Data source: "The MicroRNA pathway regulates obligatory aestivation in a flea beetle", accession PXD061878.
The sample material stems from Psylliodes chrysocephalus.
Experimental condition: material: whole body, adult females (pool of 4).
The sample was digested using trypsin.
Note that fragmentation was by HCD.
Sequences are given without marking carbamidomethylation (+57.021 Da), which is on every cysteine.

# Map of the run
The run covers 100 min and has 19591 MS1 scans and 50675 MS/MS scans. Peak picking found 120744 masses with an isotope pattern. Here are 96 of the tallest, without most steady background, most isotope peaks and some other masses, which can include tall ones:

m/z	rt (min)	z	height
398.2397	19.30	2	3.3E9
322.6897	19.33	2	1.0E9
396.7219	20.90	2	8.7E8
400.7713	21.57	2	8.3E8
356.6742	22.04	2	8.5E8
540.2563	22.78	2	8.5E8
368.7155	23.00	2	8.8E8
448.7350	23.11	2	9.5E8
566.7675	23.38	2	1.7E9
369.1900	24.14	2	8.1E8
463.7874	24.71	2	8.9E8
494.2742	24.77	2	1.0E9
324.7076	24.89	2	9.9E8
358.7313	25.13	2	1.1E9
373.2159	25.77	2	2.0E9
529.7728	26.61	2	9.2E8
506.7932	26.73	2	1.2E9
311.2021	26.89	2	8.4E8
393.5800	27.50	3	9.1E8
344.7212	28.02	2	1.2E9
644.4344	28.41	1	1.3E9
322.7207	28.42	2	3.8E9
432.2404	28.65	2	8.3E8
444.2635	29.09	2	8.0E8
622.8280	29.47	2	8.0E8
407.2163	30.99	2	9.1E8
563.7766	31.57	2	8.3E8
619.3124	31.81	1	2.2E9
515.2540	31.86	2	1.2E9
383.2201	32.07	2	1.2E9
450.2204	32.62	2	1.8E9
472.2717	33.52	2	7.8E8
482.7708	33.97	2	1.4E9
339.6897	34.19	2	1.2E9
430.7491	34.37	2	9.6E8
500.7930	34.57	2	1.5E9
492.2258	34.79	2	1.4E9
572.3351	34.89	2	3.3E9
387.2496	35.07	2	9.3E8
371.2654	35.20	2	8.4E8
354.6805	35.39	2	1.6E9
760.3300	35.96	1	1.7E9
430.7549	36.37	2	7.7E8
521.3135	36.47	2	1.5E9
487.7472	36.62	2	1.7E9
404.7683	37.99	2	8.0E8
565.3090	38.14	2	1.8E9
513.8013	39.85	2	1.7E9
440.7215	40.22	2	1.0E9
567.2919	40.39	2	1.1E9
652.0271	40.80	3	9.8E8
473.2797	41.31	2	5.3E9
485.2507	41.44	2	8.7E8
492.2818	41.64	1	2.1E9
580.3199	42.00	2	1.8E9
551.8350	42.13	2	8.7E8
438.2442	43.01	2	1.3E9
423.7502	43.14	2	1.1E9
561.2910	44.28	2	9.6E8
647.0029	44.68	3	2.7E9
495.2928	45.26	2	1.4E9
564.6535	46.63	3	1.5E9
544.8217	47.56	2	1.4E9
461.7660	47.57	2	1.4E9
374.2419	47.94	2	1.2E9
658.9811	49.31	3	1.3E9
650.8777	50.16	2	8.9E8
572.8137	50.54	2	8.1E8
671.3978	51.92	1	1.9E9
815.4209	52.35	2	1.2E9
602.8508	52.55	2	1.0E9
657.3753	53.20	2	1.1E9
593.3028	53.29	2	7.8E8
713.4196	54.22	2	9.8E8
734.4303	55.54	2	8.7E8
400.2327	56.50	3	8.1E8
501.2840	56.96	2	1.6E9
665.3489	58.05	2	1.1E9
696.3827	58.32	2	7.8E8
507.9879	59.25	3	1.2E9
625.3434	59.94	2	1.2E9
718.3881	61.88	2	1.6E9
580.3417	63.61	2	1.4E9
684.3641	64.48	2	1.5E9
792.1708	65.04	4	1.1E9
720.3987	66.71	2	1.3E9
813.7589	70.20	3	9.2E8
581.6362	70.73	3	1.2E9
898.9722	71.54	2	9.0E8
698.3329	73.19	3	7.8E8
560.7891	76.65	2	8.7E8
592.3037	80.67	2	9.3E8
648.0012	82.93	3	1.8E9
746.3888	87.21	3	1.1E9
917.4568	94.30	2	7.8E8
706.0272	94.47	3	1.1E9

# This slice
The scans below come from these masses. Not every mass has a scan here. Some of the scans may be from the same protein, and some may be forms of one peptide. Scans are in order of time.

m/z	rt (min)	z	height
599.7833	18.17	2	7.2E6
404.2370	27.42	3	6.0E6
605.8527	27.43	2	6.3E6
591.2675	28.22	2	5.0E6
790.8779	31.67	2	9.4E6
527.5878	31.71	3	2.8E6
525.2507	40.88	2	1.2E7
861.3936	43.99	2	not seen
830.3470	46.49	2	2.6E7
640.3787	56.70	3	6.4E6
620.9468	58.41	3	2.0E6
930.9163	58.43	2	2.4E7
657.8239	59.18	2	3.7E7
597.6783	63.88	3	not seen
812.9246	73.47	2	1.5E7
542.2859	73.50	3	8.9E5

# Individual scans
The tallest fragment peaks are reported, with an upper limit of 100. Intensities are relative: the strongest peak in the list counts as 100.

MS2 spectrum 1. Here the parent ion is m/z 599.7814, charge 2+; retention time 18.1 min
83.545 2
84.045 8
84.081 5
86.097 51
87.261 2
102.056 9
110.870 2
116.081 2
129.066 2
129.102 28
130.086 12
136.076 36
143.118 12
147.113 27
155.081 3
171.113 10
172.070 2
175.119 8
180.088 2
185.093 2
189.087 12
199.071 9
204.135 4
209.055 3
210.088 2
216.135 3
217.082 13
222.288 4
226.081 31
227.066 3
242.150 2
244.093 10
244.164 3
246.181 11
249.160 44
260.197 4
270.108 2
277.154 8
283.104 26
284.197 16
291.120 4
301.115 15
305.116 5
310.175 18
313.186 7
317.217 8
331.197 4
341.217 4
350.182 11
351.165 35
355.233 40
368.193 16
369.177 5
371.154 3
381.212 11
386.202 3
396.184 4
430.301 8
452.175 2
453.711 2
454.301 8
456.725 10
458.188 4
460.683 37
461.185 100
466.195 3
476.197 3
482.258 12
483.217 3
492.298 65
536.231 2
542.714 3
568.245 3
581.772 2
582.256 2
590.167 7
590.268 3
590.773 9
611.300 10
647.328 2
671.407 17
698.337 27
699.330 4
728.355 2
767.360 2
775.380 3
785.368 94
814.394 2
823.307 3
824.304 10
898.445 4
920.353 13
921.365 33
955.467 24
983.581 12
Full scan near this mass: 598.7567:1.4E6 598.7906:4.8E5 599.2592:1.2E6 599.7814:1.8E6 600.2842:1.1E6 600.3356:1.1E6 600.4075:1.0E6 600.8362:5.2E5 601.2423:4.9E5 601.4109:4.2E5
Fragment ions: [(147.11, "y1 +K"), (310.18, "y2 +Y"), (381.21, "y3 +A"), (482.26, "y4 +T"), (611.30, "y5 +E"), (698.34, "y6 +S"), (785.37, "y7 +S"), (898.45, "y8 +L"), (955.47, "y9 +G"), (244.09, "b2 +EN"), (301.12, "b3 +G"), (129.10, "y1-H2O"), (130.09, "y1-NH3"), (767.36, "y7-H2O"), (226.08, "b2-H2O"), (227.07, "b2-NH3"), (283.10, "b3-H2O"), (396.18, "b4-H2O"), (483.22, "b5-H2O"), (102.06, "a1"), (590.77, "prec-H2O^2+"), (84.05, "imm E-H2O"), (84.08, "imm K-NH3"), (86.10, "imm L/I"), (136.08, "imm Y")]
Best hit: ENGLSSETAYK
Certainty: almost certain
From: Uncharacterized protein (PSYICH_LOCUS68, A0A9P0CHE6)

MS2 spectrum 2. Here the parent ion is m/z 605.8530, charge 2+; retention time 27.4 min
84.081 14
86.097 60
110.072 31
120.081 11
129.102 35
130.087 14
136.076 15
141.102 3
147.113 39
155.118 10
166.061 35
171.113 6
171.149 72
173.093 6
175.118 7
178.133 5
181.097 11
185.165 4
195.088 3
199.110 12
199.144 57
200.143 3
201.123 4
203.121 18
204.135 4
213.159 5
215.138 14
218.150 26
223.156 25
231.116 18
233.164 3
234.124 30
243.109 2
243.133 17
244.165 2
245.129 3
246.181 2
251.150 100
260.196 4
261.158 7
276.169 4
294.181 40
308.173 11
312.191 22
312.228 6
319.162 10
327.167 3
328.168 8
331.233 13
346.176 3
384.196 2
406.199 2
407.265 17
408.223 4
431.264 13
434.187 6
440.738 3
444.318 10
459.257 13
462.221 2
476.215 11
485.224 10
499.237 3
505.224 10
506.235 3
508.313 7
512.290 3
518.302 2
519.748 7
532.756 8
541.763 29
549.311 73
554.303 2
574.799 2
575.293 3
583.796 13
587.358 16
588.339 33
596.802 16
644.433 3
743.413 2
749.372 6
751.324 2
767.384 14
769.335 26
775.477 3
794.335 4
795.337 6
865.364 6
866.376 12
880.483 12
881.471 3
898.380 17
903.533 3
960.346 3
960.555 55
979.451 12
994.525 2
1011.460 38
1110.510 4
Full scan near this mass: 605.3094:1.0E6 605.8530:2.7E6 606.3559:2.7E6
Fragment ions: [(147.11, "y1 +K"), (218.15, "y2 +A"), (331.23, "y3 +L"), (444.32, "y4 +L"), (644.43, "y6 +TV"), (775.48, "y7 +M"), (903.53, "y8 +Q"), (960.56, "y9 +G"), (549.31, "y10^2+ +H"), (251.15, "b2 +LH"), (308.17, "b3 +G"), (767.38, "b7"), (384.20, "b7^2+"), (440.74, "b8^2+ +L"), (129.10, "y1-H2O"), (130.09, "y1-NH3"), (201.12, "y2-NH3"), (749.37, "b7-H2O"), (223.16, "a2"), (84.08, "imm K-NH3"), (86.10, "imm L/I"), (110.07, "imm H")]
Best hit: LHGQMTVLLAK
Certainty: almost certain
From: glutathione transferase (PSYICH_LOCUS2885, A0A9P0CJN4)
Probably co-isolated: VVLEYTADDGK, charge 2, m/z 605.30; its peaks: b2 199.14, y2 204.14, b3 312.23, y3 319.16, y4 434.19, y5 505.22, y7 769.34, y8 898.38, y9 1011.46

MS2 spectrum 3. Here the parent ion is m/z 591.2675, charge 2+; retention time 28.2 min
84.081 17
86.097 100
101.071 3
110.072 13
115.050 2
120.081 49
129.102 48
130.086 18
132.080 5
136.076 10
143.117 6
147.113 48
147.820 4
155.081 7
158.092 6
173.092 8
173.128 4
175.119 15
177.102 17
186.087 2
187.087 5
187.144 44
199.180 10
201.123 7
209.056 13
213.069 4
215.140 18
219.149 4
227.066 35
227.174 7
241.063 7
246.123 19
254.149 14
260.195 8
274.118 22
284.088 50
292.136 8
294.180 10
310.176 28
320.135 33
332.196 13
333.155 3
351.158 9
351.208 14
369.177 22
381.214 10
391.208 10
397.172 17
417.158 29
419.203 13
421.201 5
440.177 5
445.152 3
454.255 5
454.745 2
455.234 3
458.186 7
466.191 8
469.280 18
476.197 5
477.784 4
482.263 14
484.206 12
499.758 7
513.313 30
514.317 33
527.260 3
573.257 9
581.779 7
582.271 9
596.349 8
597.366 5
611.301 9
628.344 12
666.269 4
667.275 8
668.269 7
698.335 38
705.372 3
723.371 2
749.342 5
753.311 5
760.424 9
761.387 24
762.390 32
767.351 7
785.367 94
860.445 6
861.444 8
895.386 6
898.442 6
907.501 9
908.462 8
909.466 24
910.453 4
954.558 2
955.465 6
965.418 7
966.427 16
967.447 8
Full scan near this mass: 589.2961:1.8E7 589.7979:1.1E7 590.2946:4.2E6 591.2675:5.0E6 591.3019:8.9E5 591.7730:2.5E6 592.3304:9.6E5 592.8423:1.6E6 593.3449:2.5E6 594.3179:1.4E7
Compared with scan 1, this peptide measures about 17.03 Da lighter. Shared peaks include that scan's y1, y2, y3, y4, y5, y6, y7 and y9. Moved by the same mass: scan 1's b2 to 227.07, b3 to 284.09.
Fragment ions: [(147.11, "y1 +K"), (310.18, "y2 +Y"), (381.21, "y3 +A"), (482.26, "y4 +T"), (611.30, "y5 +E"), (698.34, "y6 +S"), (785.37, "y7 +S"), (955.47, "y9 +GL"), (227.07, "b2 +EN(-nh3)"), (284.09, "b3 +G"), (397.17, "b4 +L"), (484.21, "b5 +S"), (129.10, "y1-H2O"), (130.09, "y1-NH3"), (767.35, "y7-H2O"), (209.06, "b2-H2O"), (466.19, "b5-H2O"), (369.18, "a4"), (84.08, "imm K-NH3"), (86.10, "imm L/I"), (136.08, "imm Y")]
Best hit: EN(-nh3)GLSSETAYK
Certainty: more likely than not
From: Uncharacterized protein (PSYICH_LOCUS68, A0A9P0CHE6), if the peptide is right

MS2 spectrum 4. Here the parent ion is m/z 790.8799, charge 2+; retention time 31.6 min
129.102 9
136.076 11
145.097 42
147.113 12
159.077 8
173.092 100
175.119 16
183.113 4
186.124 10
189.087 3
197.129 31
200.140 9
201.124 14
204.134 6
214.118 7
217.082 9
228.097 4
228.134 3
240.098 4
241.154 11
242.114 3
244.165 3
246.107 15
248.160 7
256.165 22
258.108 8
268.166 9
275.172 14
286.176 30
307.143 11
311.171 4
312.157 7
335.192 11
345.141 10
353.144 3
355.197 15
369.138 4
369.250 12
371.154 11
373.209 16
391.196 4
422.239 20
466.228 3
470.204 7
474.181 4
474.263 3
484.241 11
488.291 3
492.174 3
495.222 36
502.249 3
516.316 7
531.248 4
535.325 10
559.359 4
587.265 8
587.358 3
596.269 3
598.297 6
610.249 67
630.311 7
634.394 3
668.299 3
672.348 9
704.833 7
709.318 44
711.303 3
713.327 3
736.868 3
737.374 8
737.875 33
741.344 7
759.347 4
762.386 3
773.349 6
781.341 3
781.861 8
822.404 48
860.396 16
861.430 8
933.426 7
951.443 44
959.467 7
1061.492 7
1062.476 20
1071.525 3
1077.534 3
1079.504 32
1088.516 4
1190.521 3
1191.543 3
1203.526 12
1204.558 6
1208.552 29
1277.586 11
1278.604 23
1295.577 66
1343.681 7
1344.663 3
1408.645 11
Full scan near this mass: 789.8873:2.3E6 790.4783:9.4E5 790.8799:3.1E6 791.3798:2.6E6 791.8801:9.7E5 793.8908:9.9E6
Fragment ions: [(147.11, "y1 +K"), (248.16, "y2 +T"), (335.19, "y3 +S"), (495.22, "y4 +C"), (610.25, "y5 +D"), (709.32, "y6 +V"), (822.40, "y7 +L"), (951.44, "y8 +E"), (1079.50, "y9 +Q"), (1208.55, "y10 +E"), (1295.58, "y11 +S"), (704.83, "y12^2+ +L"), (173.09, "b2 +TA"), (286.18, "b3 +L"), (373.21, "b4 +S"), (502.25, "b5 +E"), (630.31, "b6 +Q"), (759.35, "b7 +E"), (129.10, "y1-H2O"), (933.43, "y8-H2O"), (1061.49, "y9-H2O"), (1062.48, "y9-NH3"), (531.25, "y9-H2O^2+"), (596.27, "y10-NH3^2+"), (268.17, "b3-H2O"), (355.20, "b4-H2O"), (484.24, "b5-H2O"), (741.34, "b7-H2O"), (145.10, "a2"), (183.11, "LS-H2O internal"), (189.09, "ST internal"), (201.12, "LS internal"), (217.08, "SE internal"), (240.10, "EQ-H2O internal"), (258.11, "EQ internal"), (345.14, "SEQ internal"), (474.18, "SEQE internal")]
Best hit: TALSEQELVDCSTK
Certainty: almost certain
From: Uncharacterized protein (PSYICH_LOCUS68, A0A9P0CHE6)

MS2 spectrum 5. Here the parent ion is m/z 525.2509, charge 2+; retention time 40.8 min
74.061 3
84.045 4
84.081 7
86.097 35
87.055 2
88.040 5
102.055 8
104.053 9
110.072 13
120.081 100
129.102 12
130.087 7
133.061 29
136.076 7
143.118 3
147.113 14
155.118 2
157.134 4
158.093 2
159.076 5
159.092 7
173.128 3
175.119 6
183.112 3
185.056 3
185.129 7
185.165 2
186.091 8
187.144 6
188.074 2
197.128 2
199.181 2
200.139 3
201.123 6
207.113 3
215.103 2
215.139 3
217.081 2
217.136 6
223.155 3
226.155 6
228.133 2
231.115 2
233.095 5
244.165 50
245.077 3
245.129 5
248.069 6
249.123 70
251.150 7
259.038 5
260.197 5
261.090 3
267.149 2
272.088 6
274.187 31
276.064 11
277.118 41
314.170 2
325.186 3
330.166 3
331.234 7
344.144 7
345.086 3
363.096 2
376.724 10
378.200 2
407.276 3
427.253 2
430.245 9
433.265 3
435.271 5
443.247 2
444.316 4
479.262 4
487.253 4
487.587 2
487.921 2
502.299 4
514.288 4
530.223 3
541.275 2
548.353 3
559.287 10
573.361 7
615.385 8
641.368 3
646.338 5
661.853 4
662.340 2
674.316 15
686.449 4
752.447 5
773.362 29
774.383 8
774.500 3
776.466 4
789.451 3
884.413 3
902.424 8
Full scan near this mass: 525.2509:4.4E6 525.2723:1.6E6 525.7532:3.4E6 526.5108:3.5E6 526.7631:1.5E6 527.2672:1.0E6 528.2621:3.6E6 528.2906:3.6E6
Fragment ions: [(147.11, "y1 +K"), (244.17, "y2 +P"), (430.25, "y3 +W"), (559.29, "y4 +E"), (674.32, "y5 +D"), (902.42, "y7 +EV"), (277.12, "b2 +FE"), (129.10, "y1-H2O"), (130.09, "y1-NH3"), (226.16, "y2-H2O"), (541.28, "y4-H2O"), (884.41, "y7-H2O"), (249.12, "a2"), (215.10, "VD internal"), (217.08, "DE-CO internal"), (245.08, "DE internal"), (344.14, "EVD internal"), (530.22, "VDEW internal"), (84.05, "imm E-H2O"), (84.08, "imm K-NH3"), (88.04, "imm D"), (102.06, "imm E"), (120.08, "imm F"), (159.09, "imm W")]
Best hit: FEVDEWPK
Certainty: almost certain
From: glutathione transferase (PSYICH_LOCUS2885, A0A9P0CJN4)

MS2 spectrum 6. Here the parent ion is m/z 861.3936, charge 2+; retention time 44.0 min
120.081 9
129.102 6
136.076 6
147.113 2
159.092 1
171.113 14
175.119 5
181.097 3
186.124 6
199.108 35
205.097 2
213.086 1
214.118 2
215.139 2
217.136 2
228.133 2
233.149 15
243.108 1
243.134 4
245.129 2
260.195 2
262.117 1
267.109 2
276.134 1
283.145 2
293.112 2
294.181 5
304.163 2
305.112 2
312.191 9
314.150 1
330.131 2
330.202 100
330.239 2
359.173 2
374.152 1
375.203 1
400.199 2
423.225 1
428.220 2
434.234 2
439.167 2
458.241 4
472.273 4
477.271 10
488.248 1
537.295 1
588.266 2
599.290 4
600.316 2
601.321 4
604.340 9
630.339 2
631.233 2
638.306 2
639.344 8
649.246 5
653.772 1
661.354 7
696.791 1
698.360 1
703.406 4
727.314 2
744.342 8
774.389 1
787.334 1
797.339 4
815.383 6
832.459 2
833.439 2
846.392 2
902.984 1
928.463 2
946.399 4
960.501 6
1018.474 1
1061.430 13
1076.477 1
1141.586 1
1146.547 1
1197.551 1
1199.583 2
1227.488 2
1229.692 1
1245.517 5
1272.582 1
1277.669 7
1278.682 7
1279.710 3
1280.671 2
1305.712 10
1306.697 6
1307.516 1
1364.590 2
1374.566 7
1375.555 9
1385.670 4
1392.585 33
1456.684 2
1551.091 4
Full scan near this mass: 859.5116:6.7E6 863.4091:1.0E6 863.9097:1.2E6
Fragment ions: [(233.15, "y2 +TL"), (330.20, "y3 +P"), (477.27, "y4 +F"), (661.35, "y6 +PS"), (186.12, "b2 +GK"), (428.22, "b4 +NQ"), (744.34, "b7 +CGV"), (946.40, "b9 +SD"), (1061.43, "b10 +D"), (1245.52, "b12 +PS"), (1392.59, "b13 +F"), (696.79, "b13^2+"), (215.14, "y2-H2O"), (312.19, "y3-H2O"), (727.31, "b7-NH3"), (1227.49, "b12-H2O"), (1374.57, "b13-H2O"), (1375.56, "b13-NH3"), (787.33, "b15-NH3^2+"), (1364.59, "a13"), (171.11, "PT-CO internal"), (181.10, "PT-H2O internal"), (199.11, "PT internal"), (213.09, "DP internal"), (217.14, "FP-CO internal"), (243.11, "NQ internal"), (245.13, "FP internal"), (120.08, "imm F")]
Best hit: GKNQCGVSDDPSFPTL
Certainty: almost certain
From: Uncharacterized protein (PSYICH_LOCUS68, A0A9P0CHE6)

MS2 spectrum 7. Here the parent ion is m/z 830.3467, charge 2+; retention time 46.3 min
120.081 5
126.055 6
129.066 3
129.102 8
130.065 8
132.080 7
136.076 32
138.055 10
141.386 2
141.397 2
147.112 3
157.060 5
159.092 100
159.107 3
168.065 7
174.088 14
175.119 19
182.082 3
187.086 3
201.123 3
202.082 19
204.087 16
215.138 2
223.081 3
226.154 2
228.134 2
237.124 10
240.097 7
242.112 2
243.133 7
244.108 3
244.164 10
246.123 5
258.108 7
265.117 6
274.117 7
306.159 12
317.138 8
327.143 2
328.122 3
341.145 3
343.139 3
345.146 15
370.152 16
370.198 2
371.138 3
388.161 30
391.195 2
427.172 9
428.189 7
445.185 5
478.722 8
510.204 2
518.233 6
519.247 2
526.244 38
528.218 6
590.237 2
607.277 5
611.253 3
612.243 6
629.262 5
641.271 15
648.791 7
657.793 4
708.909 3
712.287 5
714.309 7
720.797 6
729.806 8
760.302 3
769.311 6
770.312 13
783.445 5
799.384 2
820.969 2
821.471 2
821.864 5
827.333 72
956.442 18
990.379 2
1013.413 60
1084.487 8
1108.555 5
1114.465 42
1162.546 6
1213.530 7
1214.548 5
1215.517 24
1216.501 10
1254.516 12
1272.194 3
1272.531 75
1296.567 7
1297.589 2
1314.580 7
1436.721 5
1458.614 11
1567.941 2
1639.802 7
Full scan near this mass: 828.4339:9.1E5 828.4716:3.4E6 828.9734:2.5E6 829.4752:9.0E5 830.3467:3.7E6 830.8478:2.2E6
Fragment ions: [(175.12, "y1 +R"), (306.16, "y2 +M"), (526.24, "y4 +GY"), (641.27, "y5 +D"), (770.31, "y6 +E"), (827.33, "y7 +G"), (1013.41, "y8 +W"), (1114.47, "y9 +T"), (1215.52, "y10 +T"), (1272.53, "y11 +G"), (1458.61, "y12 +W"), (729.81, "y12^2+"), (202.08, "b2 +NS"), (388.16, "b3 +W"), (445.19, "b4 +G"), (1254.52, "y11-H2O"), (720.80, "y12-H2O^2+"), (370.15, "b3-H2O"), (371.14, "b3-NH3"), (427.17, "b4-H2O"), (528.22, "b5-H2O"), (629.26, "b6-H2O"), (174.09, "a2"), (244.11, "WG internal"), (246.12, "SW-CO internal"), (274.12, "SW internal"), (136.08, "imm Y"), (159.09, "imm W")]
Best hit: NSWGTTWGEDGYMR
Certainty: almost certain
From: Uncharacterized protein (PSYICH_LOCUS68, A0A9P0CHE6)

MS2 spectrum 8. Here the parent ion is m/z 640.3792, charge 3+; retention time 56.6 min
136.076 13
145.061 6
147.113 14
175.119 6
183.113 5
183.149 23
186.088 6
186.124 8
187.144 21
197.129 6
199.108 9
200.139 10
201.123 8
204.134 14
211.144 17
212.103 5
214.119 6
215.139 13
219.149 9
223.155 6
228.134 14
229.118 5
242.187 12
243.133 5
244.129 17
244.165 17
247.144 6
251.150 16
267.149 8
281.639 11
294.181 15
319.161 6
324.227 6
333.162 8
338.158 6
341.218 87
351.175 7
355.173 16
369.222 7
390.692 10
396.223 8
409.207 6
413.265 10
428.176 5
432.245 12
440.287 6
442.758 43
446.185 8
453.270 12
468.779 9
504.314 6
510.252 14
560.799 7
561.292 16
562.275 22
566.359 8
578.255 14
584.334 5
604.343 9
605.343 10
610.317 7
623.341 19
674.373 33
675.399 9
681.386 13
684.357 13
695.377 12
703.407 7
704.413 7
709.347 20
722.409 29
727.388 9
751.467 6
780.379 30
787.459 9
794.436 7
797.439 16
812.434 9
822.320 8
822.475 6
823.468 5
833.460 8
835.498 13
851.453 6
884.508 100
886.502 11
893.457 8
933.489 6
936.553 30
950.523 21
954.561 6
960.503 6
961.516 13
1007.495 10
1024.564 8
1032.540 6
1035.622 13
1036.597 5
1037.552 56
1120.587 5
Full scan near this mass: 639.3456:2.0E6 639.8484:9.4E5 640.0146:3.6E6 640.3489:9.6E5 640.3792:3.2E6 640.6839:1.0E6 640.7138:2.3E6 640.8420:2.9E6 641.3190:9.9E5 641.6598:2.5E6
Fragment ions: [(147.11, "y1 +K"), (204.13, "y2 +G"), (319.16, "y3 +D"), (432.25, "y4 +I"), (561.29, "y5 +E"), (674.37, "y6 +L"), (787.46, "y7 +I"), (884.51, "y8 +P"), (442.76, "y8^2+"), (242.19, "b2 +IK"), (440.29, "b4 +PT"), (751.47, "b7 +TPL"), (936.55, "b9 +GQ"), (468.78, "b9^2+"), (1035.62, "b10 +V"), (186.12, "y2-H2O"), (681.39, "y13-NH3^2+"), (324.23, "PIL internal"), (396.22, "PLGQ internal"), (453.27, "PILE internal"), (566.36, "PILEI internal")]
Best hit: IKPTTPLGQVPILEIDGK
Certainty: almost certain
From: glutathione transferase (PSYICH_LOCUS2885, A0A9P0CJN4)
Probably co-isolated: HVNPNFAINLIDEVPPK, charge 3, m/z 639.68; its peaks: y2 244.17, y3 341.22, b3 351.18, b5 562.28, y6 684.36, b7 780.38, y7 797.44, b8 893.46, y9 1024.56, b10 1120.59

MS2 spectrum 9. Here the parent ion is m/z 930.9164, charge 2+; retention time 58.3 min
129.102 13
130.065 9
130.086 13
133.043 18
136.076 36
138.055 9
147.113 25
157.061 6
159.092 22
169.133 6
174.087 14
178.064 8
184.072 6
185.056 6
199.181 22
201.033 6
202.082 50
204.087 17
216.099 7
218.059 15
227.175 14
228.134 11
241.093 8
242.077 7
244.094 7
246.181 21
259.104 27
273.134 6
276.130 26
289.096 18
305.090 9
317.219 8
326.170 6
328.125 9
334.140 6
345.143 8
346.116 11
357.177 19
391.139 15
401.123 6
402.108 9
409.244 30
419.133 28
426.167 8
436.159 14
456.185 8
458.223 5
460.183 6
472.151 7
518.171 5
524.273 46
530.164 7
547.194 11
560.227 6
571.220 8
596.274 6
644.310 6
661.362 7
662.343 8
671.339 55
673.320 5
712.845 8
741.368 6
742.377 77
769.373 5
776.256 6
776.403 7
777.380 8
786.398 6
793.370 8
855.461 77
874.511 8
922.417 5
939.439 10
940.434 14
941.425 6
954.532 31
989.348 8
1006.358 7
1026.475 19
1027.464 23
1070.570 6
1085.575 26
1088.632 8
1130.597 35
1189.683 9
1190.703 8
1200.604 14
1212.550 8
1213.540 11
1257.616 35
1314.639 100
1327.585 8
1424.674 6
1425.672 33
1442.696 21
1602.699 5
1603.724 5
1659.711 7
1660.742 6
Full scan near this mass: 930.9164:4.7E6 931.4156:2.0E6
Fragment ions: [(147.11, "y1 +K"), (246.18, "y2 +V"), (409.24, "y3 +Y"), (524.27, "y4 +D"), (671.34, "y5 +F"), (742.38, "y6 +A"), (855.46, "y7 +L"), (954.53, "y8 +V"), (1085.58, "y9 +M"), (1200.60, "y10 +D"), (1257.62, "y11 +G"), (1314.64, "y12 +G"), (1442.70, "y13 +Q"), (202.08, "b2 +NS"), (259.10, "b3 +G"), (419.13, "b4 +C"), (547.19, "b5 +Q"), (776.26, "b8 +GGD"), (129.10, "y1-H2O"), (130.09, "y1-NH3"), (1424.67, "y13-H2O"), (1425.67, "y13-NH3"), (712.85, "y13-H2O^2+"), (184.07, "b2-H2O"), (185.06, "b2-NH3"), (241.09, "b3-H2O"), (242.08, "b3-NH3"), (401.12, "b4-H2O"), (402.11, "b4-NH3"), (530.16, "b5-NH3"), (989.35, "b10-NH3"), (174.09, "a2"), (391.14, "a4"), (218.06, "GC internal"), (289.10, "CQ internal"), (305.09, "SGC internal"), (334.14, "AFD internal"), (346.12, "GCQ internal"), (426.17, "FDY internal"), (133.04, "imm C(cam)"), (136.08, "imm Y")]
Best hit: NSGCQGGDMVLAFDYVK
Certainty: almost certain
From: Uncharacterized protein (PSYICH_LOCUS68, A0A9P0CHE6)

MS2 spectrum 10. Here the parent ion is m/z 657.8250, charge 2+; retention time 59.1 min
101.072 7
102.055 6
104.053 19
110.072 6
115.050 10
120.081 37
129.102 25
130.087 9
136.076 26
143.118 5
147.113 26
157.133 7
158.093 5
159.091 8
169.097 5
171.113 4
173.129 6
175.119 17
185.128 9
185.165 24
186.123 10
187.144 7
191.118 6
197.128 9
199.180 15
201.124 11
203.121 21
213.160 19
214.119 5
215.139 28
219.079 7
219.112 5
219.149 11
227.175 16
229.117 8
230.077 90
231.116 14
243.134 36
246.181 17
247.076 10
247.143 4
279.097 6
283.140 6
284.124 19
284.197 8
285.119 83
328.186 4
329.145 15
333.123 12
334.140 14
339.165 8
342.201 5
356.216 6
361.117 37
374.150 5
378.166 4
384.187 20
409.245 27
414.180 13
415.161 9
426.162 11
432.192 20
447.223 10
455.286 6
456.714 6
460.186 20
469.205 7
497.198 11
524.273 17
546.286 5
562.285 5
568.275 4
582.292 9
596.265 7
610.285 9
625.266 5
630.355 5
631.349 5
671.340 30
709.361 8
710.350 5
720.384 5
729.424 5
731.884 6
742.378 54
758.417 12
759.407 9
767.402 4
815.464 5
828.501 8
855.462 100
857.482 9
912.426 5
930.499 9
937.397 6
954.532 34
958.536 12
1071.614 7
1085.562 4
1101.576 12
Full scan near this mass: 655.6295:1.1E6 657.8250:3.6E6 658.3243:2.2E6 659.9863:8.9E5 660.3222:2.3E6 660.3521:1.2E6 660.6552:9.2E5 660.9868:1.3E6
Against scan 9, the neutral mass is about 546.18 Da lighter. Recurring here: scan 9's y2, y3, y4, y5, y6, y7, y8 and y9. Shifted by that mass: that scan's b8 to 230.08 (b3 here).
Fragment ions: [(147.11, "y1 +K"), (246.18, "y2 +V"), (409.25, "y3 +Y"), (524.27, "y4 +D"), (671.34, "y5 +F"), (742.38, "y6 +A"), (855.46, "y7 +L"), (954.53, "y8 +V"), (1085.56, "y9 +M"), (115.05, "b2 +GG"), (230.08, "b3 +D"), (361.12, "b4 +M"), (460.19, "b5 +V"), (129.10, "y1-H2O"), (130.09, "y1-NH3"), (333.12, "a4"), (432.19, "a5"), (284.20, "VLA internal"), (334.14, "AFD internal"), (378.17, "DYV internal"), (447.22, "LAFD internal"), (104.05, "imm M"), (120.08, "imm F"), (136.08, "imm Y")]
Best hit: GGDMVLAFDYVK
Certainty: almost certain
From: Uncharacterized protein (PSYICH_LOCUS68, A0A9P0CHE6)

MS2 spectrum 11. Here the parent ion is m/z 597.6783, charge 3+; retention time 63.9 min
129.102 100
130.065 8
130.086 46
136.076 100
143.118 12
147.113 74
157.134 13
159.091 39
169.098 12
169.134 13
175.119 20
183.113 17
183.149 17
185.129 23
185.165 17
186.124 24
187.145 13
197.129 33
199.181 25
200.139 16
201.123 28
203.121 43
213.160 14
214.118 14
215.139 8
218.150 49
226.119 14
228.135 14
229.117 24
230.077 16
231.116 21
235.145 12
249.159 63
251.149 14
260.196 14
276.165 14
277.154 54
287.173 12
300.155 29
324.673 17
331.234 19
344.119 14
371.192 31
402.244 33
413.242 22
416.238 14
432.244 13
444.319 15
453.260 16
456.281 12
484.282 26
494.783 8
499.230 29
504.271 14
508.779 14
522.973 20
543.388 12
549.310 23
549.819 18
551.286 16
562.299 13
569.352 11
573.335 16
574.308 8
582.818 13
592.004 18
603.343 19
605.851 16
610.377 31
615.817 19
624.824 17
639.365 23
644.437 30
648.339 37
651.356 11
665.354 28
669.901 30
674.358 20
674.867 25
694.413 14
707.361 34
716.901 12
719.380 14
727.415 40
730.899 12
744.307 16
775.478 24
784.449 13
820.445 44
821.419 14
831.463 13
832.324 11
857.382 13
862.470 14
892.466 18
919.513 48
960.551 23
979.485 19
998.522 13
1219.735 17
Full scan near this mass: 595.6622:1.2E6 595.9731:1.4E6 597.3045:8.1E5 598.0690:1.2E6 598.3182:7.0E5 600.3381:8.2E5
Against scan 2, this peptide measures about 580.32 Da heavier. Recurring here: scan 2's y1, y2, y3, y4, y6, y7, y9 and y10^2+. Moved by the same mass, divided by the ion's charge: that scan's b2 to 831.46 (b7 here), b7^2+ to 674.36 (b12^2+ here), b8^2+ to 730.90 (b13^2+ here).
Fragment ions: [(147.11, "y1 +K"), (218.15, "y2 +A"), (331.23, "y3 +L"), (444.32, "y4 +L"), (543.39, "y5 +V"), (644.44, "y6 +T"), (775.48, "y7 +M"), (960.55, "y9 +GQ"), (549.31, "y10^2+ +H"), (605.85, "y11^2+ +L"), (669.90, "y12^2+ +K"), (727.42, "y13^2+ +D"), (522.97, "y14^3+ +L"), (694.41, "b6"), (831.46, "b7 +H"), (416.24, "b7^2+"), (508.78, "b9^2+ +GQ"), (624.82, "b11^2+ +MT"), (674.36, "b12^2+ +V"), (730.90, "b13^2+ +L"), (129.10, "y1-H2O"), (130.09, "y1-NH3"), (200.14, "y2-H2O"), (201.12, "y2-NH3"), (615.82, "b11-H2O^2+"), (665.35, "b12-H2O^2+"), (197.13, "a2"), (592.00, "prec-NH3^3+")]
Best hit: (pyro)-QLLDKLHGQMTVLLAK
Certainty: almost certain
From: glutathione transferase (PSYICH_LOCUS2885, A0A9P0CJN4)

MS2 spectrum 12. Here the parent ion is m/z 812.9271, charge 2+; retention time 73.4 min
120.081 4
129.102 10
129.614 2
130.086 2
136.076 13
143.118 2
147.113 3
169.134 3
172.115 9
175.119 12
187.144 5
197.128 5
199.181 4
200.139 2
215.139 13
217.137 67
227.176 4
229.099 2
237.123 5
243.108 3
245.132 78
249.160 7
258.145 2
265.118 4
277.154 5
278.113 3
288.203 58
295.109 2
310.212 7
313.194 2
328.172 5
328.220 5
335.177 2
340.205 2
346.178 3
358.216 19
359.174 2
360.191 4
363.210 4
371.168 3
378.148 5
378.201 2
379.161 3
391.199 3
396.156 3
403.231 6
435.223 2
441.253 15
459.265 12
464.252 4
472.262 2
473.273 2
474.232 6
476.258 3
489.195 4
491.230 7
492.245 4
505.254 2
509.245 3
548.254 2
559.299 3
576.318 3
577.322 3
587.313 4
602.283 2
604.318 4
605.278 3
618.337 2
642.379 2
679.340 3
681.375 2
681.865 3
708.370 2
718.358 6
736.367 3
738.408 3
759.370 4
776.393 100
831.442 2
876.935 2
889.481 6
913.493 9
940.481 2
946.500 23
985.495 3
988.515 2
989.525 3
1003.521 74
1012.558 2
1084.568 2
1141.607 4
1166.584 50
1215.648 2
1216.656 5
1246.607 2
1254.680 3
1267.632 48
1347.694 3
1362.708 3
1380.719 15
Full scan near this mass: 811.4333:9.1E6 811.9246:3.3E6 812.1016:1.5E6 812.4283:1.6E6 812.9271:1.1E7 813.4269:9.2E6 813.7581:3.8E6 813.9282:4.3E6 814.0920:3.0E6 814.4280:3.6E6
Fragment ions: [(175.12, "y1 +R"), (288.20, "y2 +I"), (403.23, "y3 +D"), (776.39, "y6 +PFE"), (889.48, "y7 +I"), (1003.52, "y9 +GG"), (1166.58, "y10 +Y"), (1267.63, "y11 +T"), (1380.72, "y12 +L"), (245.13, "b2 +ML"), (358.22, "b3 +L"), (459.27, "b4 +T"), (736.37, "b7 +YGG"), (946.50, "b9 +IP"), (759.37, "y6-NH3"), (1362.71, "y12-H2O"), (340.21, "b3-H2O"), (441.25, "b4-H2O"), (604.32, "b5-H2O"), (718.36, "b7-H2O"), (831.44, "b8-H2O"), (217.14, "a2"), (708.37, "a7"), (187.14, "LT-CO internal"), (197.13, "LT-H2O internal"), (199.18, "LL-CO internal"), (215.14, "LT internal"), (227.18, "LL internal"), (237.12, "TY-CO internal"), (265.12, "TY internal"), (278.11, "YGG internal"), (360.19, "LTY-H2O internal"), (378.20, "LTY internal"), (379.16, "TYGG internal"), (391.20, "YGGI internal"), (435.22, "LTYG internal"), (489.20, "PFED internal"), (602.28, "PFEDI internal"), (120.08, "imm F"), (136.08, "imm Y")]
Best hit: MLLTYGGIPFEDIR
Certainty: almost certain
From: glutathione transferase (PSYICH_LOCUS2885, A0A9P0CJN4)

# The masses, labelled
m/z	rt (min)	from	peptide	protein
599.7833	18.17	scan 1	ENGLSSETAYK	Uncharacterized protein (A0A9P0CHE6)
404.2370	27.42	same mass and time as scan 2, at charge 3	LHGQMTVLLAK	glutathione transferase (A0A9P0CJN4)
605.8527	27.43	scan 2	LHGQMTVLLAK	glutathione transferase (A0A9P0CJN4)
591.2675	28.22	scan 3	EN(-nh3)GLSSETAYK (uncertain)	Uncharacterized protein (A0A9P0CHE6), if the peptide is right
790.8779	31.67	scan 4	TALSEQELVDCSTK	Uncharacterized protein (A0A9P0CHE6)
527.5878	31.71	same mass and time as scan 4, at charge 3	TALSEQELVDCSTK	Uncharacterized protein (A0A9P0CHE6)
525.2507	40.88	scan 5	FEVDEWPK	glutathione transferase (A0A9P0CJN4)
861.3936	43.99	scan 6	GKNQCGVSDDPSFPTL	Uncharacterized protein (A0A9P0CHE6)
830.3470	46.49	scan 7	NSWGTTWGEDGYMR	Uncharacterized protein (A0A9P0CHE6)
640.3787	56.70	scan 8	IKPTTPLGQVPILEIDGK	glutathione transferase (A0A9P0CJN4)
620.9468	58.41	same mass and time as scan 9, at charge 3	NSGCQGGDMVLAFDYVK	Uncharacterized protein (A0A9P0CHE6)
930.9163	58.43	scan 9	NSGCQGGDMVLAFDYVK	Uncharacterized protein (A0A9P0CHE6)
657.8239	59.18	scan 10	GGDMVLAFDYVK	Uncharacterized protein (A0A9P0CHE6)
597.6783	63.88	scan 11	(pyro)-QLLDKLHGQMTVLLAK	glutathione transferase (A0A9P0CJN4)
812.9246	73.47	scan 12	MLLTYGGIPFEDIR	glutathione transferase (A0A9P0CJN4)
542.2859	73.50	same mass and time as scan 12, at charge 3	MLLTYGGIPFEDIR	glutathione transferase (A0A9P0CJN4)

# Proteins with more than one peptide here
- Scans 1, 4, 6, 7, 9 and 10: 6 peptides of Uncharacterized protein (PSYICH_LOCUS68, A0A9P0CHE6). These scans cover residues 153-194, 287-300 and 304-319 of its 319 residues. Scan 3 may belong here too.
- Scans 2, 5, 8, 11 and 12: 5 peptides of glutathione transferase (PSYICH_LOCUS2885, A0A9P0CJN4). These scans cover residues 21-60 and 117-132 of its 213 residues.